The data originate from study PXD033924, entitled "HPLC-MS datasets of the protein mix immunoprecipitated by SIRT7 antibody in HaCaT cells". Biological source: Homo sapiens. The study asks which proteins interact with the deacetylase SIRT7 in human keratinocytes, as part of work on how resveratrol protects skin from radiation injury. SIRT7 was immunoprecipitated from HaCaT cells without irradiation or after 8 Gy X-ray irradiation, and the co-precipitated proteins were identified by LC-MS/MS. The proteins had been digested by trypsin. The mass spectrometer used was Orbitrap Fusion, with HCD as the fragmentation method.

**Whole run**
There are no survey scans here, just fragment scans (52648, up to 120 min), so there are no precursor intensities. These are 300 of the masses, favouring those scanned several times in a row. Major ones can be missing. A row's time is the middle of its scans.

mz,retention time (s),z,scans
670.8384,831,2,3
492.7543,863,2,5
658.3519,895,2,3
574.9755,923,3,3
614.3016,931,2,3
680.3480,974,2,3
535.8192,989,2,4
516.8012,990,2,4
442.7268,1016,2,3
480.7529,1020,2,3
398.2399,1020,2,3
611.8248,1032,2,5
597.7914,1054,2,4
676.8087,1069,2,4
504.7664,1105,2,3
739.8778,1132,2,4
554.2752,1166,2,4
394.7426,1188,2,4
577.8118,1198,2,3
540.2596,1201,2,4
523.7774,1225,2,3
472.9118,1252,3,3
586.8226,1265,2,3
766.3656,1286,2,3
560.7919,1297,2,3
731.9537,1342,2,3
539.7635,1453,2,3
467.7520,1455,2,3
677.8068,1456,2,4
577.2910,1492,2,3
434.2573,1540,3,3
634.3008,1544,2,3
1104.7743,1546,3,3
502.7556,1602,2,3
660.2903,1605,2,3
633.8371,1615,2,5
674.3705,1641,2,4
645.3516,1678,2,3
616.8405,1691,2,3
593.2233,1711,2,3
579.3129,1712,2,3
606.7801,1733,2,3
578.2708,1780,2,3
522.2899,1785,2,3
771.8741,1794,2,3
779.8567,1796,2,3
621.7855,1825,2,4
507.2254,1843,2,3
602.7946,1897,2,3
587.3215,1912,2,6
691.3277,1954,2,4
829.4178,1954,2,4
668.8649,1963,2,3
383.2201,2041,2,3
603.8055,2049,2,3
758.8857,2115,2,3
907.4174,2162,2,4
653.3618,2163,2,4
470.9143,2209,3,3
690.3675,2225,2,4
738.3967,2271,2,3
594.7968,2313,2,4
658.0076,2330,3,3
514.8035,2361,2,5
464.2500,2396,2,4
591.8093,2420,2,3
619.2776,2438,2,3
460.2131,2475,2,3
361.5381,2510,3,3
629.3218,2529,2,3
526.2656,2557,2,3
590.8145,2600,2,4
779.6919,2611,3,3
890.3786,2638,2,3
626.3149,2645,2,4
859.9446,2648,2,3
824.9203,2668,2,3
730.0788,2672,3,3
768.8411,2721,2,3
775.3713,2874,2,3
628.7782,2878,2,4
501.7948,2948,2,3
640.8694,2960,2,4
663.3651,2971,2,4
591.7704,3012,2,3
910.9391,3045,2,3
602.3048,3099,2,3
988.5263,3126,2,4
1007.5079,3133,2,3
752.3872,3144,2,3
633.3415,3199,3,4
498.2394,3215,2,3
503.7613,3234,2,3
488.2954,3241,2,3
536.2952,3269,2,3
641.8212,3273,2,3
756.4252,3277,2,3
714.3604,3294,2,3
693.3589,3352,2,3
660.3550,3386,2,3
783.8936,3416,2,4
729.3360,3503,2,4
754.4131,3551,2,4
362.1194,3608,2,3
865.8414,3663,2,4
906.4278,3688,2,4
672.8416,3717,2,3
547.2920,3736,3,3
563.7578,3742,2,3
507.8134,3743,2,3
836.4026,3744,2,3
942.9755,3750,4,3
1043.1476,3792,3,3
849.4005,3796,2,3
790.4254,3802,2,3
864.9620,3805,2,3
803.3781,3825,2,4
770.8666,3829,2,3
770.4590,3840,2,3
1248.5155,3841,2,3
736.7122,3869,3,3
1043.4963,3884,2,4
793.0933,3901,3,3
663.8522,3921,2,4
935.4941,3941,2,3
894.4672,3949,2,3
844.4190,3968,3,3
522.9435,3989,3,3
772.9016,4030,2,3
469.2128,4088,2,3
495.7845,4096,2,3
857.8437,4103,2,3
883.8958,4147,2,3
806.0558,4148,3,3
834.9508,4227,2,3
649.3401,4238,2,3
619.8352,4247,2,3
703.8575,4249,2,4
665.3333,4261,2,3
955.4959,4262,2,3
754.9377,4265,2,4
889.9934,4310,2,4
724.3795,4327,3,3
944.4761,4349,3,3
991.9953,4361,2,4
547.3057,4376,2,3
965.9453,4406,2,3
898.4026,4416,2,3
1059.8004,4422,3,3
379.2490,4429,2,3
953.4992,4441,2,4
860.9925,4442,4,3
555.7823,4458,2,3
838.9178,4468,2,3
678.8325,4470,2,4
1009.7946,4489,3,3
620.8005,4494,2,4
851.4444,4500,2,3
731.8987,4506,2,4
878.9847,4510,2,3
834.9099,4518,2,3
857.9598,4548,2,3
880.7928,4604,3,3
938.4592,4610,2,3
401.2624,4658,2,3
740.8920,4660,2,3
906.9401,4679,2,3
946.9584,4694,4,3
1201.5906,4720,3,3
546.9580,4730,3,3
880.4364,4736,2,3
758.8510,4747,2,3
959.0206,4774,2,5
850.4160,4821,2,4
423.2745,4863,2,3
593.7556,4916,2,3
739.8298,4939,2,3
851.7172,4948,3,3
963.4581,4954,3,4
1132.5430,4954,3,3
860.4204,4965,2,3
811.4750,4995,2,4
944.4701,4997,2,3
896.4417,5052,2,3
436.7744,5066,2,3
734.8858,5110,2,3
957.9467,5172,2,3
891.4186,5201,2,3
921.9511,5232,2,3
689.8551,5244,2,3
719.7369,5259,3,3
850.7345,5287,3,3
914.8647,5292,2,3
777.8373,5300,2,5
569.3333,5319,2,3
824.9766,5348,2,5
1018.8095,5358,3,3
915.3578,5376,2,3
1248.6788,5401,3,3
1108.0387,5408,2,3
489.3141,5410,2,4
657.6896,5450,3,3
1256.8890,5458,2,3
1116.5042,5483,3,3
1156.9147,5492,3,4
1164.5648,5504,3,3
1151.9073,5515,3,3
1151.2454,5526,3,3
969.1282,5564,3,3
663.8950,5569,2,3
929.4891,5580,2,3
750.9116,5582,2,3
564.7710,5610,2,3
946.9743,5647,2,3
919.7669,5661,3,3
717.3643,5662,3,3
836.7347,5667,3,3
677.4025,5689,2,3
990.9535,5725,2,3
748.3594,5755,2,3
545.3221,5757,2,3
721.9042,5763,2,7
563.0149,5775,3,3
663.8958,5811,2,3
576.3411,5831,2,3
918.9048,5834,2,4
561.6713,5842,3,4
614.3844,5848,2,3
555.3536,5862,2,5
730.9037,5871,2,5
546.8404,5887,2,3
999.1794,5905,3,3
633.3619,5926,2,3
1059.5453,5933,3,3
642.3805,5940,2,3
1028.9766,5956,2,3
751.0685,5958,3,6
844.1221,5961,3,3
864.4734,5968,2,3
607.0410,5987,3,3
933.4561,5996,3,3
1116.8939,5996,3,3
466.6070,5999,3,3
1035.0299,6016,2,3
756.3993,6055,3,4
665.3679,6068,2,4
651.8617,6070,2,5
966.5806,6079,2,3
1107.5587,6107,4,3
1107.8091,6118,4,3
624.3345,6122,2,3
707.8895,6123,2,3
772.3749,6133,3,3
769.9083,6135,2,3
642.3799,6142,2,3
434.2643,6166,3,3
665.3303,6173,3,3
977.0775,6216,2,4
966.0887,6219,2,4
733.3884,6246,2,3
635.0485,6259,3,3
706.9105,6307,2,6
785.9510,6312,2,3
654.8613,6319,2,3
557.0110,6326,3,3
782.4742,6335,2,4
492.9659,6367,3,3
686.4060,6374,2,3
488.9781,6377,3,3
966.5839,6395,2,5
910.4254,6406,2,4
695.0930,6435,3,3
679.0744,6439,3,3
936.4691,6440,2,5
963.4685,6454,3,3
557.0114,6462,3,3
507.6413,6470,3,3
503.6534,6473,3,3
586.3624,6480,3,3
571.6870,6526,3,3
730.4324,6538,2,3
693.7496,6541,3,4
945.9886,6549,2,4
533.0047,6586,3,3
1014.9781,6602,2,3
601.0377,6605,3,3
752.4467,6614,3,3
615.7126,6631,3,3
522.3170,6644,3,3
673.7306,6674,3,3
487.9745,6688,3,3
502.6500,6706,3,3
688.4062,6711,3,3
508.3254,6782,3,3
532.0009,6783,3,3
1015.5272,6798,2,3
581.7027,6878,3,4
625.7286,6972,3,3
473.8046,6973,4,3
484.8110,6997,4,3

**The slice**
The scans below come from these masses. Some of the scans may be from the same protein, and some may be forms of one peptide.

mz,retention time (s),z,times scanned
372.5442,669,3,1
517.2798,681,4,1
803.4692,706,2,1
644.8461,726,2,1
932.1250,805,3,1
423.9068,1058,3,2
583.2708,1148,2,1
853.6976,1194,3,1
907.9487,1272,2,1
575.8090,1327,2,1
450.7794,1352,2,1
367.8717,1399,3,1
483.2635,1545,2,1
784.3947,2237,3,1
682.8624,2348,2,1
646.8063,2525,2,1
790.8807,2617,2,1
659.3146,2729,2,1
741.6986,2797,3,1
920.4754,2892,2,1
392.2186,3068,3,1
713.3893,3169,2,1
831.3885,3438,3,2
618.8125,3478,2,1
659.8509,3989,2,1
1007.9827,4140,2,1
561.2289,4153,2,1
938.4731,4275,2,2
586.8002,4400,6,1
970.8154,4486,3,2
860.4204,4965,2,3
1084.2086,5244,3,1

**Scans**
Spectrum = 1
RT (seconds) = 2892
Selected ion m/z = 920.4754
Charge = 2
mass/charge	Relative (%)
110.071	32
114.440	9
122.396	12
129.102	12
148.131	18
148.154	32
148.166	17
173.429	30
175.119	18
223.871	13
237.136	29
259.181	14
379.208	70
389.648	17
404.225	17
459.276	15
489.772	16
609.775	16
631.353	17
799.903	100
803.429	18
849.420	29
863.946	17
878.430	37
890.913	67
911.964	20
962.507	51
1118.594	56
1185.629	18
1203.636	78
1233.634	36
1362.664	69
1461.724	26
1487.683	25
Best candidate: LQHVEDGVLSMQVASAR
Posterior probability: 99%
Source protein: Cytoskeleton-associated protein 4 (CKAP4, Q07065)
Assigned peaks:
  175.119 y_1
  404.225 y_4
  631.353 y_6
  849.420 y_8
  962.507 y_9
  1118.594 y_11
  1233.634 y_12
  1362.664 y_13
  1461.724 y_14
  799.903 y_15 2+
  863.946 y_16 2+
  379.208 b_3
  878.430 b_8
  911.964 prec-NH3 2+
  237.136 HV internal
  110.071 immonium H

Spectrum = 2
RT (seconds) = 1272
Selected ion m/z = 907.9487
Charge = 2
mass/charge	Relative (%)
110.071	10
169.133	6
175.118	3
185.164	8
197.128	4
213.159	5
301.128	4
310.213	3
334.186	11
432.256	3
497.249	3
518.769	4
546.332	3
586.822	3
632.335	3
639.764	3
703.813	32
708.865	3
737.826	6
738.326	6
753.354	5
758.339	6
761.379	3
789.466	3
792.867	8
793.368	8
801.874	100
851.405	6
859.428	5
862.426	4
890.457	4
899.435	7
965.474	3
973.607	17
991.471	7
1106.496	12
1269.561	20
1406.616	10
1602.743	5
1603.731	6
Best candidate: LVPVHYDETEAEREK
Posterior probability: 99%
Source protein: Neuroguidin (NGDN, Q8NEJ9)
Assigned peaks:
  432.256 y_3
  632.335 y_5
  761.379 y_6
  862.426 y_7
  991.471 y_8
  1106.496 y_9
  1269.561 y_10
  1406.616 y_11
  703.813 y_11 2+
  753.354 y_12 2+
  1602.743 y_13
  801.874 y_13 2+
  851.405 y_14 2+
  213.159 b_2
  310.213 b_3
  792.867 y_13-H2O 2+
  793.368 y_13-NH3 2+
  185.164 a_2
  899.435 prec-NH3 2+
  169.133 VP-CO internal
  197.128 VP internal
  301.128 HY internal
  334.186 PVH internal
  497.249 PVHY internal
  110.071 immonium H

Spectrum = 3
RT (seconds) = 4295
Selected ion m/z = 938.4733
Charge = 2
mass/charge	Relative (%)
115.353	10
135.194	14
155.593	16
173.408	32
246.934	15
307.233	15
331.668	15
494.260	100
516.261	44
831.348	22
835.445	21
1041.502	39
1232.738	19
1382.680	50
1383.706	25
Best candidate: RLMDGEEPLPMLPSYK
Posterior probability: 60%
Source protein: DNA topoisomerase 2-alpha (TOP2A, P11388), if the peptide is right
Assigned peaks:
  494.260 y_4
  835.445 y_7
  516.261 b_4
  1041.502 b_9
  1382.680 b_12

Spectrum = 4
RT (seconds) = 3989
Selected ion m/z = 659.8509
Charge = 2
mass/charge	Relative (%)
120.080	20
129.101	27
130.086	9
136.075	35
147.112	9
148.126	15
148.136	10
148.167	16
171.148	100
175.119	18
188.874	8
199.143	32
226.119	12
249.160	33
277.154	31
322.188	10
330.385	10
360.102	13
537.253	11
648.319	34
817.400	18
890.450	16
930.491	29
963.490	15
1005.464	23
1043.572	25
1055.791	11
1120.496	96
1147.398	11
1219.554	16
Best candidate: KM(+15.99)LQHYLQNK
Posterior probability: 90%
Source protein: Nucleoporin NUP188 (NUP188, Q5SRE5)
Assigned peaks:
  147.112 y_1
  1043.572 y_8
  817.400 b_6
  930.491 b_7
  129.101 y_1-H2O
  130.086 y_1-NH3
  136.075 immonium Y

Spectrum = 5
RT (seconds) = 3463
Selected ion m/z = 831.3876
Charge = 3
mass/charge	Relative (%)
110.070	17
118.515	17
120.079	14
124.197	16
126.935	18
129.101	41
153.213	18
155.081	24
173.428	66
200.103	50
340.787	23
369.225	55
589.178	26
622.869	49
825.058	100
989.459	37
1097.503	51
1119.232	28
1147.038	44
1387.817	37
Best candidate: QAVSELDEEQ(+0.98)HLEDEELQPPR
Posterior probability: 25%
Lower-ranked matches: QAVSELDEEQHLEDEELQ(+0.98)PPR 25%
Localization is not certain.
Source protein: Inner centromere protein (INCENP, Q9NQS7), if the peptide is right
Assigned peaks for the first candidate:
  369.225 y_3
  989.459 y_16 2+
  1097.503 y_18 2+
  1147.038 y_19 2+
  200.103 b_2
  110.070 immonium H

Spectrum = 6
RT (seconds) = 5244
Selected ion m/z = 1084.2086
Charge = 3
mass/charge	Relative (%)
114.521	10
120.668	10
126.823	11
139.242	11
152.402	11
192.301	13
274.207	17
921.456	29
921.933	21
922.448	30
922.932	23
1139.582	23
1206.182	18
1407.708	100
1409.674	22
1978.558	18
Best candidate: no confident match

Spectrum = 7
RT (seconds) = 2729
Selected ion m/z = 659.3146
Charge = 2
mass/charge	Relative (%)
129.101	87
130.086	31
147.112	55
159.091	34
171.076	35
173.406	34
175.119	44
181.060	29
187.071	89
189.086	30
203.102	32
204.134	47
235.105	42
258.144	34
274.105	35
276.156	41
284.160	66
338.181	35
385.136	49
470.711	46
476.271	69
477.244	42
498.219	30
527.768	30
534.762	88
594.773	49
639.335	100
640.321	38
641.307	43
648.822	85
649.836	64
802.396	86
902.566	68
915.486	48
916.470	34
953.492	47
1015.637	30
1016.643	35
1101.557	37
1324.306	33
Best candidate: ESGELYYSIEK
Posterior probability: 99%
Source protein: TP53-binding protein 1 (TP53BP1, Q12888)
Assigned peaks:
  147.112 y_1
  276.156 y_2
  476.271 y_4
  639.335 y_5
  802.396 y_6
  915.486 y_7
  1101.557 y_9
  274.105 b_3
  129.101 y_1-H2O
  130.086 y_1-NH3
  258.144 y_2-H2O
  385.136 b_4-H2O
  498.219 b_5-H2O
  189.086 a_2

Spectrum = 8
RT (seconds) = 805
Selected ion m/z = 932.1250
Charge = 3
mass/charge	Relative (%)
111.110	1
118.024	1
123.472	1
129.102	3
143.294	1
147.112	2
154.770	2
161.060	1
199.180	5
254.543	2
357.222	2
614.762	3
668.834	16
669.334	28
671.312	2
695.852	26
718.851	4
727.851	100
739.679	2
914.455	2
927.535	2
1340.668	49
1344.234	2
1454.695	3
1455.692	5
Best candidate: KNVLTHC[+71.0371]DQMVNMYQDILTELSK
Posterior probability: 60%
Source protein: Inositol polyphosphate 4-phosphatase type II (INPP4B, O15327), if the peptide is right
Assigned peaks:
  147.112 y_1
  1340.668 b_11
  1454.695 b_12
  727.851 b_12 2+
  129.102 y_1-H2O
  718.851 b_12-H2O 2+
  1455.692 b_12 13C

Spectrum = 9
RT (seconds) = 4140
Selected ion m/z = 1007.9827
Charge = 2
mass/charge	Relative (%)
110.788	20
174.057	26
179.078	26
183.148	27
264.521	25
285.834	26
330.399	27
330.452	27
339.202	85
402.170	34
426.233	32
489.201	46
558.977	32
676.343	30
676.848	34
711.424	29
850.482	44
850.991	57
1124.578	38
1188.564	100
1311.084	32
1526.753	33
Best candidate: (+42.01)-MEVSPLQPVNENM(+15.99)QVNK
Posterior probability: 90%
Source protein: DNA topoisomerase 2-alpha (TOP2A, P11388)
Assigned peaks:
  1188.564 y_10
  1526.753 y_13
  174.057 b_1
  402.170 b_3
  489.201 b_4
  339.202 PLQ internal
  426.233 SPLQ internal

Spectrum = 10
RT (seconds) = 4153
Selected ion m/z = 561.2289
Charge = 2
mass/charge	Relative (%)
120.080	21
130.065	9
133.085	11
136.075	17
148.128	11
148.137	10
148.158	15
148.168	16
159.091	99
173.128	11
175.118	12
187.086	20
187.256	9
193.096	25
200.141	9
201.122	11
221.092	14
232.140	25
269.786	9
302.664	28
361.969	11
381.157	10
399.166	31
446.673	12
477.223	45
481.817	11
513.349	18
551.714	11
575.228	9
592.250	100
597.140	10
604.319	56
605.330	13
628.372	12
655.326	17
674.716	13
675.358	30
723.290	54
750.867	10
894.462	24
Best candidate: (-17.03)-QTWMDNMGR
Posterior probability: 99%
Source protein: DNA topoisomerase 2-alpha (TOP2A, P11388)
Assigned peaks:
  175.118 y_1
  232.140 y_2
  477.223 y_4
  592.250 y_5
  723.290 y_6
  399.166 b_3
  575.228 y_5-NH3
  446.673 y_7-NH3 2+
  381.157 b_3-H2O
  159.091 immonium W

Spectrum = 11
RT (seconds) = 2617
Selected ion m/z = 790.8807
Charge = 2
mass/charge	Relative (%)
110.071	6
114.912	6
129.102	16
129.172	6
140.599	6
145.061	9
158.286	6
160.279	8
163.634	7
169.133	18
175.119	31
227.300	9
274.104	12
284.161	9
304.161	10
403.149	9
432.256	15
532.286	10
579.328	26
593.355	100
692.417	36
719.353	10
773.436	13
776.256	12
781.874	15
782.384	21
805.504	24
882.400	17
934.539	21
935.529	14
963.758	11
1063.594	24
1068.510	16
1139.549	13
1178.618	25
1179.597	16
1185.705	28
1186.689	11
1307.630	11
Best candidate: SGEEDEEILFKER
Posterior probability: 90%
Source protein: E3 SUMO-protein ligase RanBP2 (RANBP2, P49792)
Assigned peaks:
  175.119 y_1
  304.161 y_2
  432.256 y_3
  579.328 y_4
  692.417 y_5
  805.504 y_6
  934.539 y_7
  1063.594 y_8
  532.286 y_8 2+
  1178.618 y_9
  1307.630 y_10
  145.061 b_2
  274.104 b_3
  403.149 b_4
  776.256 b_7
  781.874 prec-H2O 2+

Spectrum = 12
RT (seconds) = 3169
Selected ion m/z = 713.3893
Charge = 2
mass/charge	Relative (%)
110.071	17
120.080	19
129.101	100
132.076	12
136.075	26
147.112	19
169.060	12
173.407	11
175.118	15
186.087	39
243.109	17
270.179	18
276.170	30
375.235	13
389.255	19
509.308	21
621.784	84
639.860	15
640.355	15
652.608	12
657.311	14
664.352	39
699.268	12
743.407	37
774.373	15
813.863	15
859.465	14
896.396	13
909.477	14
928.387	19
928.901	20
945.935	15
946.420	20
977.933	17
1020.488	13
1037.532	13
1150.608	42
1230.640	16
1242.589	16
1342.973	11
Best candidate: FKLQDVADSFKK
Posterior probability: 99%
Source protein: E3 SUMO-protein ligase RanBP2 (RANBP2, P49792) (or a close relative)
Assigned peaks:
  147.112 y_1
  509.308 y_4
  909.477 y_8
  1037.532 y_9
  1150.608 y_10
  639.860 y_11 2+
  276.170 b_2
  389.255 b_3
  129.101 y_1-H2O
  1020.488 y_9-NH3
  120.080 immonium F
  640.355 y_11 2+ 13C

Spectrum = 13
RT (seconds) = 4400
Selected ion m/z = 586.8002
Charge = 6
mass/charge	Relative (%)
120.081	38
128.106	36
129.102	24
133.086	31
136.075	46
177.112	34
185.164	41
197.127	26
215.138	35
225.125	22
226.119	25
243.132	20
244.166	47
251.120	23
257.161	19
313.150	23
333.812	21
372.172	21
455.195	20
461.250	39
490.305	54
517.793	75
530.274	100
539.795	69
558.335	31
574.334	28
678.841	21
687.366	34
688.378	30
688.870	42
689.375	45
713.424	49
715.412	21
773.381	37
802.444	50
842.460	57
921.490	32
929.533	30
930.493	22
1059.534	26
Best candidate: KPGYHAPVALLNDIPQSTEQYDPFAEHRPPK
Posterior probability: 60%
Source protein: Splicing factor 3B subunit 1 (SF3B1, O75533), if the peptide is right
Assigned peaks:
  244.166 y_2
  539.795 y_9 2+
  678.841 y_11 2+
  921.490 b_9
  461.250 b_9 2+
  517.793 b_10 2+
  574.334 b_11 2+
  688.870 b_13 2+
  129.102 y_1-H2O
  133.086 b_3-H2O 2+
  313.150 PQS internal
  120.081 immonium F
  136.075 immonium Y
  689.375 b_13 2+ 13C

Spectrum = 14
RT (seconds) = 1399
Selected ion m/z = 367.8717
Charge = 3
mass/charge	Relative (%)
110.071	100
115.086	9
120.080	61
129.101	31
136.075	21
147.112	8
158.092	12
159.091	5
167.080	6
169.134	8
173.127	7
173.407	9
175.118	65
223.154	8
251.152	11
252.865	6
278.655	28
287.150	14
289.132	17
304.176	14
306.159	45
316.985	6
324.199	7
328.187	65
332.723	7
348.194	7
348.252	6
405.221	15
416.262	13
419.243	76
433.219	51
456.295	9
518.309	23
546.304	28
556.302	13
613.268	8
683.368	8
Best candidate: FRELHLMR
Posterior probability: 99%
Source protein: Pre-mRNA-splicing factor SYF2 (SYF2, O95926)
Assigned peaks:
  175.118 y_1
  306.159 y_2
  419.243 y_3
  556.302 y_4
  278.655 y_4 2+
  304.176 b_2
  433.219 b_3
  546.304 b_4
  683.368 b_5
  158.092 y_1-NH3
  289.132 y_2-NH3
  287.150 b_2-NH3
  405.221 a_3
  518.309 a_4
  223.154 LH-CO internal
  251.152 LH internal
  110.071 immonium H
  120.080 immonium F

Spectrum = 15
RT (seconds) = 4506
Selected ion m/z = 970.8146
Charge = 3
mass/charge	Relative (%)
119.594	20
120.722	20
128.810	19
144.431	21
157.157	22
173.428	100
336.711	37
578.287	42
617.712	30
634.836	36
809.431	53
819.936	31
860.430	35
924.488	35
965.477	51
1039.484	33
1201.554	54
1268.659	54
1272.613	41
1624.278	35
Best candidate: LNQSQREELGLIEQAYDNPHEALSR
Posterior probability: 60%
Source protein: Pre-mRNA-processing-splicing factor 8 (PRPF8, Q6P2Q9), if the peptide is right
Assigned peaks:
  809.431 y_7
  1201.554 y_10
  1272.613 y_11
  578.287 b_10 2+
  1268.659 b_11
  634.836 b_11 2+
  819.936 b_14 2+

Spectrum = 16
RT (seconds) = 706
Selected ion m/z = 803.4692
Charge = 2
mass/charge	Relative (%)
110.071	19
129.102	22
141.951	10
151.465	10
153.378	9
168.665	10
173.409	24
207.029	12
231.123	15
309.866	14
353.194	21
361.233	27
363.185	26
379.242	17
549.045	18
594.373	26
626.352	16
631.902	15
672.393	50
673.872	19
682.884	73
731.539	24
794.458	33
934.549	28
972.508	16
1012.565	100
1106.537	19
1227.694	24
Best candidate: IKHSKPGSVPLVSEK
Posterior probability: 90%
Source protein: DDB1- and CUL4-associated factor 13 (DCAF13, Q9NV06)
Assigned peaks:
  363.185 y_3
  672.393 y_6
  1012.565 y_10
  1227.694 y_12
  682.884 y_13 2+
  379.242 b_3
  594.373 b_5
  934.549 b_9
  129.102 y_1-H2O
  673.872 y_13-H2O 2+
  361.233 b_3-H2O
  794.458 prec-H2O 2+
  353.194 KHS internal
  110.071 immonium H

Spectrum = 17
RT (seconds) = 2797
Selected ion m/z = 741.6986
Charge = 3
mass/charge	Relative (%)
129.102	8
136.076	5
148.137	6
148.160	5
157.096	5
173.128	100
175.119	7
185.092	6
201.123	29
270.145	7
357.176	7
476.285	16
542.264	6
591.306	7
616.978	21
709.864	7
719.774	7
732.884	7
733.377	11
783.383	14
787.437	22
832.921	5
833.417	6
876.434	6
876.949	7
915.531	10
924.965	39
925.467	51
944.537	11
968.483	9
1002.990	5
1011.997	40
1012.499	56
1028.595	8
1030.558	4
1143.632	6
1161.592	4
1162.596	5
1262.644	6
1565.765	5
Best candidate: SISSPSVSSETMDKPVDLSTR
Posterior probability: 99%
Source protein: E3 SUMO-protein ligase RanBP2 (RANBP2, P49792)
Assigned peaks:
  175.119 y_1
  476.285 y_4
  591.306 y_5
  787.437 y_7
  915.531 y_8
  1030.558 y_9
  1161.592 y_10
  1262.644 y_11
  1565.765 y_14
  783.383 y_14 2+
  832.921 y_15 2+
  876.434 y_16 2+
  924.965 y_17 2+
  968.483 y_18 2+
  1011.997 y_19 2+
  201.123 b_2
  1002.990 y_19-H2O 2+
  270.145 b_3-H2O
  357.176 b_4-H2O
  173.128 a_2
  157.096 SP-CO internal
  185.092 SP internal
  833.417 y_15 2+ 13C
  925.467 y_17 2+ 13C
  1012.499 y_19 2+ 13C
  1162.596 y_10 13C

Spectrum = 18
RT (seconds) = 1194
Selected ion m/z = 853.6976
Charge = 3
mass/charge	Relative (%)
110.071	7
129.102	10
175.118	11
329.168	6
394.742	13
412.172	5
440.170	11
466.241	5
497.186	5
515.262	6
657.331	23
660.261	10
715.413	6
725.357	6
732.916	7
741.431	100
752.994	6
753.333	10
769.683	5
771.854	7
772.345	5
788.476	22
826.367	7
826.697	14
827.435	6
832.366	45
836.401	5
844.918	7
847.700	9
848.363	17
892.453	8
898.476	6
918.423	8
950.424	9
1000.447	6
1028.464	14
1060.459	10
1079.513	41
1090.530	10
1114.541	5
Best candidate: GMGGHGYGGAGDASSGFHGGHFVHM(+15.99)R
Posterior probability: 60%
Source protein: Heterogeneous nuclear ribonucleoprotein H3 (HNRNPH3, P31942), if the peptide is right
Assigned peaks:
  175.118 y_1
  771.854 y_14 2+
  950.424 y_19 2+
  1060.459 y_21 2+
  440.170 b_5
  497.186 b_6
  660.261 b_7
  892.453 y_8-CH4SO
  918.423 y_19-CH4SO 2+
  1028.464 y_21-CH4SO 2+
  412.172 a_5
  832.366 prec-CH4SO 3+
  847.700 prec-H2O 3+
  110.071 immonium H

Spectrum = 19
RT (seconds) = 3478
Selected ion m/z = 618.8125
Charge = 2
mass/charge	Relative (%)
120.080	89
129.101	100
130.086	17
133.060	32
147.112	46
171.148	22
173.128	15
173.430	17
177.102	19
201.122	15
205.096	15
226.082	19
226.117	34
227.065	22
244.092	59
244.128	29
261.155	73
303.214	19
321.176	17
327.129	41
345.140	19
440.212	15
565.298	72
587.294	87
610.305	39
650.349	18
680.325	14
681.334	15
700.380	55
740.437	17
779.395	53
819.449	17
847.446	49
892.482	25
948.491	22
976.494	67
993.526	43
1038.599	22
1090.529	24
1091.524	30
Best candidate: DQTIVDPFSSK
Posterior probability: 90%
Source protein: Structural maintenance of chromosomes protein 3 (SMC3, Q9UQE7)
Assigned peaks:
  147.112 y_1
  321.176 y_3
  565.298 y_5
  680.325 y_6
  779.395 y_7
  892.482 y_8
  993.526 y_9
  244.092 b_2
  345.140 b_3
  129.101 y_1-H2O
  130.086 y_1-NH3
  976.494 y_9-NH3
  226.082 b_2-H2O
  227.065 b_2-NH3
  327.129 b_3-H2O
  440.212 b_4-H2O
  120.080 immonium F
Probable second peptide in the scan: RAPFDLFENK [z=2] - y_2 261.155, b_5 587.294, y_5 650.349, b_6 700.380, b_7 847.446, b_9 1090.529

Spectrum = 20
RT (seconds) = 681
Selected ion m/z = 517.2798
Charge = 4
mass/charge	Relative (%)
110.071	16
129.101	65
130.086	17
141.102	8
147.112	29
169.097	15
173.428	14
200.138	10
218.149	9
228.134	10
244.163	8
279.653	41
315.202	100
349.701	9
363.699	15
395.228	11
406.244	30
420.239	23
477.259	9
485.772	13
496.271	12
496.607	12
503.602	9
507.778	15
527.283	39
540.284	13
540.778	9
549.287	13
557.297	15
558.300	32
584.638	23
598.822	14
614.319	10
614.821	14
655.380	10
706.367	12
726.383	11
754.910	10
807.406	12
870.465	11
Best candidate: GTKRDPALNSGVSQKPDPAK
Posterior probability: 99%
Source protein: DNA topoisomerase 2-alpha (TOP2A, P11388)
Assigned peaks:
  147.112 y_1
  218.149 y_2
  315.202 y_3
  527.283 y_5
  655.380 y_6
  870.465 y_8
  557.297 y_11 2+
  614.319 y_12 2+
  754.910 y_15 2+
  503.602 y_15 3+
  558.300 b_5
  279.653 b_5 2+
  726.383 b_7
  363.699 b_7 2+
  420.239 b_8 2+
  477.259 b_9 2+
  549.287 b_11 2+
  598.822 b_12 2+
  706.367 b_14 2+
  584.638 b_17 3+
  129.101 y_1-H2O
  130.086 y_1-NH3
  200.138 y_2-H2O
  540.284 b_5-H2O
  540.778 b_11-NH3 2+
  141.102 PA-CO internal
  169.097 PA internal
  228.134 LN internal
  614.821 y_12 2+ 13C

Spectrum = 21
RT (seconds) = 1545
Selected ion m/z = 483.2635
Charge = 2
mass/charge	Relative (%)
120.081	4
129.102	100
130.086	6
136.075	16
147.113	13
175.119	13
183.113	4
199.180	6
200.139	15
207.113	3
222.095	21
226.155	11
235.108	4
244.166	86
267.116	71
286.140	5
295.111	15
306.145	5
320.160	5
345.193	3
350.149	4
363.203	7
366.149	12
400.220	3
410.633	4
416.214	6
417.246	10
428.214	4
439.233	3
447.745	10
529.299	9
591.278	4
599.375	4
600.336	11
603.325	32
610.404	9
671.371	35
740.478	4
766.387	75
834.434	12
Best candidate: AKYWLER
Posterior probability: 99%
Source protein: E3 SUMO-protein ligase RanBP2 (RANBP2, P49792)
Assigned peaks:
  175.119 y_1
  417.246 y_3
  603.325 y_4
  766.387 y_5
  447.745 y_6 2+
  200.139 b_2
  363.203 b_3
  400.220 y_3-NH3
  439.233 y_6-NH3 2+
  183.113 b_2-NH3
  345.193 b_3-H2O
  136.075 immonium Y
Probable second peptide in the scan: MYAALGDPK [z=2] - y_1 147.113, y_2 244.166, b_2 295.111, b_3 366.149, y_4 416.214, y_5 529.299, y_6 600.336, y_7 671.371, y_8 834.434

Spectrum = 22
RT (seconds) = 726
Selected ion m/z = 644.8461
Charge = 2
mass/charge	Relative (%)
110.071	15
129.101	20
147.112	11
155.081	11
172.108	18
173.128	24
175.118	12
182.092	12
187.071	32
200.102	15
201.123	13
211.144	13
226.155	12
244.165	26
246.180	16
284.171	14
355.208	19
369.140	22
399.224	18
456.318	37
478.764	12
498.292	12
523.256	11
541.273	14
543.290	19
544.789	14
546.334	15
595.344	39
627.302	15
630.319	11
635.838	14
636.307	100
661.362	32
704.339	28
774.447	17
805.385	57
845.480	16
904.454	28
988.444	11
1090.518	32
Best candidate: SLDQAIN(+0.98)DKKR
Posterior probability: 99%
Source protein: Structural maintenance of chromosomes protein 3 (SMC3, Q9UQE7)
Assigned peaks:
  175.118 y_1
  546.334 y_4
  661.362 y_5
  774.447 y_6
  845.480 y_7
  544.789 y_9 2+
  201.123 b_2
  478.764 y_8-NH3 2+
  173.128 a_2
  635.838 prec-H2O 2+

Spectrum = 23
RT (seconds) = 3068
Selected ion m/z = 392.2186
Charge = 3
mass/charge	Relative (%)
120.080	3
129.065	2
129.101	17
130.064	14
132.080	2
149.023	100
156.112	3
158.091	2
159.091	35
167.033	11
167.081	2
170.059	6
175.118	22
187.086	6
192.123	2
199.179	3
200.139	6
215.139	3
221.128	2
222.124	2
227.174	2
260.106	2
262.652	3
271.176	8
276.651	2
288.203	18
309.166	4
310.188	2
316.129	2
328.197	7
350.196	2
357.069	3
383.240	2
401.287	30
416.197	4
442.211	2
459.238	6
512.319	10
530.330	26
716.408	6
Best candidate: AKQMWEILR
Posterior probability: 99%
Source protein: Pumilio homolog 3 (PUM3, Q15397)
Assigned peaks:
  175.118 y_1
  288.203 y_2
  401.287 y_3
  530.330 y_4
  716.408 y_5
  200.139 b_2
  328.197 b_3
  459.238 b_4
  158.091 y_1-NH3
  271.176 y_2-NH3
  512.319 y_4-H2O
  350.196 y_5-NH3 2+
  310.188 b_3-H2O
  442.211 b_4-NH3
  199.179 IL-CO internal
  227.174 IL internal
  260.106 QM internal
  316.129 WE internal
  159.091 immonium W

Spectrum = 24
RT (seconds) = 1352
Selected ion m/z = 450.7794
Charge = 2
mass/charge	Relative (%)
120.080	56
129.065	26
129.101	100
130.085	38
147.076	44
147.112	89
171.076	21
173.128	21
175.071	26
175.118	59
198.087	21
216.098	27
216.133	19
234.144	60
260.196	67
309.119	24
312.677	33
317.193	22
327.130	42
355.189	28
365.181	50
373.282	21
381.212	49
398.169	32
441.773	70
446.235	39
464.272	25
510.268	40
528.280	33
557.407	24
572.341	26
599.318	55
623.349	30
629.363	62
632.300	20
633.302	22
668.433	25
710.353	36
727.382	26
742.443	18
Best candidate: QSQALILK
Posterior probability: 99%
Source protein: Nucleoporin NUP188 (NUP188, Q5SRE5)
Assigned peaks:
  147.112 y_1
  260.196 y_2
  373.282 y_3
  557.407 y_5
  216.098 b_2
  528.280 b_5
  129.101 y_1-H2O
  130.085 y_1-NH3
  668.433 y_6-NH3
  198.087 b_2-H2O
  327.130 b_3-NH3
  398.169 b_4-NH3
  510.268 b_5-H2O
  623.349 b_6-H2O
  441.773 prec-H2O 2+

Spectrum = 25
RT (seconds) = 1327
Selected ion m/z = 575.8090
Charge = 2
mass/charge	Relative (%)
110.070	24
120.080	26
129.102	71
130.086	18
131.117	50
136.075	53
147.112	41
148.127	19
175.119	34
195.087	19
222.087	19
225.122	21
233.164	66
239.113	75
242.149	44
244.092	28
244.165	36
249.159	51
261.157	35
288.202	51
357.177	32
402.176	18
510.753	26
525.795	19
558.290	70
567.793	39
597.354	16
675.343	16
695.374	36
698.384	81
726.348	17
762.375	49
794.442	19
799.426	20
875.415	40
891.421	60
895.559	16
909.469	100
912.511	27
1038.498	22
Best candidate: LQDVADSFKK
Posterior probability: 90%
Source protein: E3 SUMO-protein ligase RanBP2 (RANBP2, P49792) (or a close relative)
Assigned peaks:
  147.112 y_1
  695.374 y_6
  794.442 y_7
  909.469 y_8
  242.149 b_2
  357.177 b_3
  129.102 y_1-H2O
  130.086 y_1-NH3
  510.753 y_9-NH3 2+
  225.122 b_2-NH3
  120.080 immonium F

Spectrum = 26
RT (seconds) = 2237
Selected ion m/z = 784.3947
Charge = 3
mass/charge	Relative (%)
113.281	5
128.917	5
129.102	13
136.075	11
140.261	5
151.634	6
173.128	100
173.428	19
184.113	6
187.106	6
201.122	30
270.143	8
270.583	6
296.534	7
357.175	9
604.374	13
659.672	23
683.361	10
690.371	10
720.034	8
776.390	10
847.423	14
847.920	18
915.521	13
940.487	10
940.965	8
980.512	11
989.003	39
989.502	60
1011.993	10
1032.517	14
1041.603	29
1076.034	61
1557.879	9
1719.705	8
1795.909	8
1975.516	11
Relative to scan 17, the neutral mass is about 128.09 Da heavier. Shared peaks include scan 17's b_2. Shifted by that mass, divided by the ion's charge: that scan's y_4 to 604.374 (y_5 here), y_7 to 915.521 (y_8 here), y_14 2+ to 847.423 (y_15 2+ here), y_16 2+ to 940.487 (y_17 2+ here), y_17 2+ to 989.003 (y_18 2+ here).
Best candidate: SISSPSVSSETMDKPVDLSTRK
Posterior probability: 90%
Source protein: E3 SUMO-protein ligase RanBP2 (RANBP2, P49792)
Assigned peaks:
  604.374 y_5
  915.521 y_8
  847.423 y_15 2+
  940.487 y_17 2+
  989.003 y_18 2+
  1032.517 y_19 2+
  1076.034 y_20 2+
  201.122 b_2
  129.102 y_1-H2O
  270.143 b_3-H2O
  357.175 b_4-H2O
  173.128 a_2
  187.106 SV internal
  847.920 y_15 2+ 13C
  989.502 y_18 2+ 13C

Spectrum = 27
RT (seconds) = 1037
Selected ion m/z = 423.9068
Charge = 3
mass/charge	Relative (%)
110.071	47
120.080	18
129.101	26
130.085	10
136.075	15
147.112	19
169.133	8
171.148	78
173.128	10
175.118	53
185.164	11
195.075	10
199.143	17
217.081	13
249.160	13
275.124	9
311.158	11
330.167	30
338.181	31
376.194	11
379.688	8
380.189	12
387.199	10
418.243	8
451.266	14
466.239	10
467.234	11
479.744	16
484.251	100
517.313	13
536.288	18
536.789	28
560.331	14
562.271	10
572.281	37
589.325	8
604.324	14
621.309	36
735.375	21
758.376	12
Best candidate: VVLSLHHPPDR
Posterior probability: 99%
Source protein: Nuclear pore complex protein Nup98-Nup96 (NUP98, P52948)
Assigned peaks:
  175.118 y_1
  387.199 y_3
  484.251 y_4
  621.309 y_5
  311.158 y_5 2+
  758.376 y_6
  379.688 y_6 2+
  479.744 y_8 2+
  536.288 y_9 2+
  199.143 b_2
  466.239 y_4-H2O
  171.148 a_2
  275.124 HH internal
  338.181 SLH internal
  451.266 LSLH internal
  110.071 immonium H

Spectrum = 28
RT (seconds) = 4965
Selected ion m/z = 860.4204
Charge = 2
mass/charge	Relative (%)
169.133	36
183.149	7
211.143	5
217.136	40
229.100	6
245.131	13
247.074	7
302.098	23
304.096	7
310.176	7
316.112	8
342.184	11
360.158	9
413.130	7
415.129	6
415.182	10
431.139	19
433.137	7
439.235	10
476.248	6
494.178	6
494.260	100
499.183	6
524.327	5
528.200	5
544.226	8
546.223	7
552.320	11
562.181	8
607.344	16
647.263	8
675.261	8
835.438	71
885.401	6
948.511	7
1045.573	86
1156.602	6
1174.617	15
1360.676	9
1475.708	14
Best candidate: LMDGEEPLPMLPSYK
Posterior probability: 99%
Source protein: DNA topoisomerase 2-alpha (TOP2A, P11388)
Assigned peaks:
  310.176 y_2
  494.260 y_4
  607.344 y_5
  835.438 y_7
  1045.573 y_9
  1174.617 y_10
  1360.676 y_12
  1475.708 y_13
  245.131 b_2
  360.158 b_3
  546.223 b_5
  675.261 b_6
  885.401 b_8
  476.248 y_4-H2O
  1156.602 y_10-H2O
  217.136 a_2
  183.149 PL-CO internal
  211.143 PL internal
  229.100 PM internal
  247.074 MD internal
  302.098 DGE internal
  304.096 MDG internal
  316.112 GEE internal
  342.184 LPM internal
  431.139 DGEE internal
  433.137 MDGE internal
  439.235 PLPM internal
  552.320 PLPML internal

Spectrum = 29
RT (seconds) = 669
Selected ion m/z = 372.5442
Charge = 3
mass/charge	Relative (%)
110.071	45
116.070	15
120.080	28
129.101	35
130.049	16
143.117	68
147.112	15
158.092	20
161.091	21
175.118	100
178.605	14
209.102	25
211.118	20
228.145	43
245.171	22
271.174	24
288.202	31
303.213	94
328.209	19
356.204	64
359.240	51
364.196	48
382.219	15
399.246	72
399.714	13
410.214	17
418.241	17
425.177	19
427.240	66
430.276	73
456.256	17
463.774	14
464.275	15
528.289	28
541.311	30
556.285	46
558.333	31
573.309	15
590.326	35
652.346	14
Best candidate: ARVEELDRK
Posterior probability: 99%
Source protein: Structural maintenance of chromosomes protein 3 (SMC3, Q9UQE7)
Assigned peaks:
  147.112 y_1
  303.213 y_2
  418.241 y_3
  228.145 b_2
  456.256 b_4
  129.101 y_1-H2O
  211.118 b_2-NH3

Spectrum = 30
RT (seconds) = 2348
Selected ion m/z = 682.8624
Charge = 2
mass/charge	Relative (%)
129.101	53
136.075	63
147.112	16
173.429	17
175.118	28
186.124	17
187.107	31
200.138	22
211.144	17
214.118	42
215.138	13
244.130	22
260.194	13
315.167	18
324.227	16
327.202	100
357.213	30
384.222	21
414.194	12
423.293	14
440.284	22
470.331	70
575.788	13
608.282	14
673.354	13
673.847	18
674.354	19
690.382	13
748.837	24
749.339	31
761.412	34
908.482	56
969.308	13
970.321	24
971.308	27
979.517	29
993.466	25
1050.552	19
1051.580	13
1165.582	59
Best candidate: AKDAAFATLVSDR
Posterior probability: 99%
Source protein: Nuclear pore complex protein Nup85 (NUP85, Q9BW27)
Assigned peaks:
  175.118 y_1
  690.382 y_6
  761.412 y_7
  908.482 y_8
  979.517 y_9
  1050.552 y_10
  1165.582 y_11
  200.138 b_2
  315.167 b_3
  673.354 y_6-NH3
  673.847 prec-H2O 2+
  674.354 prec-NH3 2+

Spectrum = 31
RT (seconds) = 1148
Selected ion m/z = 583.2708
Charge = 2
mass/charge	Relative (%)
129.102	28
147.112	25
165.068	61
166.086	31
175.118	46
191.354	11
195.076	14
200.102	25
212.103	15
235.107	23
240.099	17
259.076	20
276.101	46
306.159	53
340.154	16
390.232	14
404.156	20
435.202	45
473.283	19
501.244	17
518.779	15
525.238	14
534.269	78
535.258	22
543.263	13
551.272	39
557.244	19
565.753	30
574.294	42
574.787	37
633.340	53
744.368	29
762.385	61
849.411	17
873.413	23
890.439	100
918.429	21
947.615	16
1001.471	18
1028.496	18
Best candidate: M(+15.99)QQEVVEMR
Posterior probability: 99%
Source protein: Targeting protein for Xklp2 (TPX2, Q9ULW0)
Assigned peaks:
  175.118 y_1
  306.159 y_2
  435.202 y_3
  534.269 y_4
  633.340 y_5
  762.385 y_6
  890.439 y_7
  276.101 b_2
  404.156 b_3
  744.368 y_6-H2O
  873.413 y_7-NH3
  1001.471 y_8-NH3
  501.244 y_8-NH3 2+
  212.103 b_2-CH4SO
  259.076 b_2-NH3
  551.272 prec-CH4SO 2+

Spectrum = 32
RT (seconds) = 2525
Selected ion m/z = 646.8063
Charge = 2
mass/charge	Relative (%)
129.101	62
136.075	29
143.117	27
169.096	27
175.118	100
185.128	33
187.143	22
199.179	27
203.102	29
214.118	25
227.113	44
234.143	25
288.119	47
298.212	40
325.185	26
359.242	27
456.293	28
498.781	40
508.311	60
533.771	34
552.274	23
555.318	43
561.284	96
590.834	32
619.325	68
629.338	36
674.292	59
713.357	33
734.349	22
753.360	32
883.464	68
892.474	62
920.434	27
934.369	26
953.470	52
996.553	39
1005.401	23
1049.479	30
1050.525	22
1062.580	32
Best candidate: SREWDMEALR
Posterior probability: 99%
Source protein: Cytoskeleton-associated protein 4 (CKAP4, Q07065)
Assigned peaks:
  175.118 y_1
  359.242 y_3
  619.325 y_5
  734.349 y_6
  920.434 y_7
  1049.479 y_8
  674.292 b_5
  934.369 b_7
  1005.401 b_8
  227.113 b_2-NH3

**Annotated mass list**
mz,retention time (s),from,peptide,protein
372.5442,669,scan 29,ARVEELDRK,SMC3
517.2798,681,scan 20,GTKRDPALNSGVSQKPDPAK,TOP2A
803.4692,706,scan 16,IKHSKPGSVPLVSEK,DCAF13
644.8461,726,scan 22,SLDQAIN(+0.98)DKKR,SMC3
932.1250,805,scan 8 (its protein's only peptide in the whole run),KNVLTHC[+71.0371]DQMVNMYQDILTELSK (uncertain),"INPP4B, if the peptide is right (rests on one peptide)"
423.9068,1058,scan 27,VVLSLHHPPDR,NUP98
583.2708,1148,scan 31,M(+15.99)QQEVVEMR,TPX2
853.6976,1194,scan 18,GMGGHGYGGAGDASSGFHGGHFVHM(+15.99)R (uncertain),"HNRNPH3, if the peptide is right"
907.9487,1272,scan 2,LVPVHYDETEAEREK,NGDN
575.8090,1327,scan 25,LQDVADSFKK,RANBP2 (or a close relative)
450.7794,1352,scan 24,QSQALILK,NUP188
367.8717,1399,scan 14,FRELHLMR,SYF2
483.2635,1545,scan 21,AKYWLER,RANBP2
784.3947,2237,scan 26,SISSPSVSSETMDKPVDLSTRK,RANBP2
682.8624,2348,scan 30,AKDAAFATLVSDR,NUP85
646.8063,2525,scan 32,SREWDMEALR,CKAP4
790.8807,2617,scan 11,SGEEDEEILFKER,RANBP2
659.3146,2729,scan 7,ESGELYYSIEK,TP53BP1
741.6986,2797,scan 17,SISSPSVSSETMDKPVDLSTR,RANBP2
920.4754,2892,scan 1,LQHVEDGVLSMQVASAR,CKAP4
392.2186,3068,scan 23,AKQMWEILR,PUM3
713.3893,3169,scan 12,FKLQDVADSFKK,RANBP2 (or a close relative)
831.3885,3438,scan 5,QAVSELDEEQ(+0.98)HLEDEELQPPR (only a guess),"INCENP, if the peptide is right"
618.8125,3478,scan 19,DQTIVDPFSSK,SMC3
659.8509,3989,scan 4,KM(+15.99)LQHYLQNK,NUP188
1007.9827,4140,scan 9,(+42.01)-MEVSPLQPVNENM(+15.99)QVNK,TOP2A
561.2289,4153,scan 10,(-17.03)-QTWMDNMGR,TOP2A
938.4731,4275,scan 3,RLMDGEEPLPMLPSYK (uncertain),"TOP2A, if the peptide is right"
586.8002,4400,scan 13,KPGYHAPVALLNDIPQSTEQYDPFAEHRPPK (uncertain),"SF3B1, if the peptide is right"
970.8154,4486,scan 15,LNQSQREELGLIEQAYDNPHEALSR (uncertain),"PRPF8, if the peptide is right"
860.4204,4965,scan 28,LMDGEEPLPMLPSYK,TOP2A
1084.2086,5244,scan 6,unknown,-

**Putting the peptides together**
- Scans 1 and 32: 2 peptides of Cytoskeleton-associated protein 4 (CKAP4, Q07065). These scans cover residues 302-311 and 413-429 of its 602 residues.
- Scans 4 and 24: 2 peptides of Nucleoporin NUP188 (NUP188, Q5SRE5). These scans cover residues 117-124 and 1496-1505 of its 1749 residues.
- Scans 9, 10, 20 and 28: 4 peptides of DNA topoisomerase 2-alpha (TOP2A, P11388). These scans cover residues 1-17, 192-200, 879-893 and 1440-1459 of its 1531 residues. Scan 3 may belong here too.
- Scans 11, 12, 17, 21, 25 and 26: 6 peptides of E3 SUMO-protein ligase RanBP2 (RANBP2, P49792). These scans cover residues 114-120, 2423-2434, 2802-2823 and 2925-2937 of its 3224 residues. 2 of the peptides could also come from a close relative.
- Scans 19, 22 and 29: 3 peptides of Structural maintenance of chromosomes protein 3 (SMC3, Q9UQE7). These scans cover residues 16-26, 401-411 and 446-454 of its 1217 residues.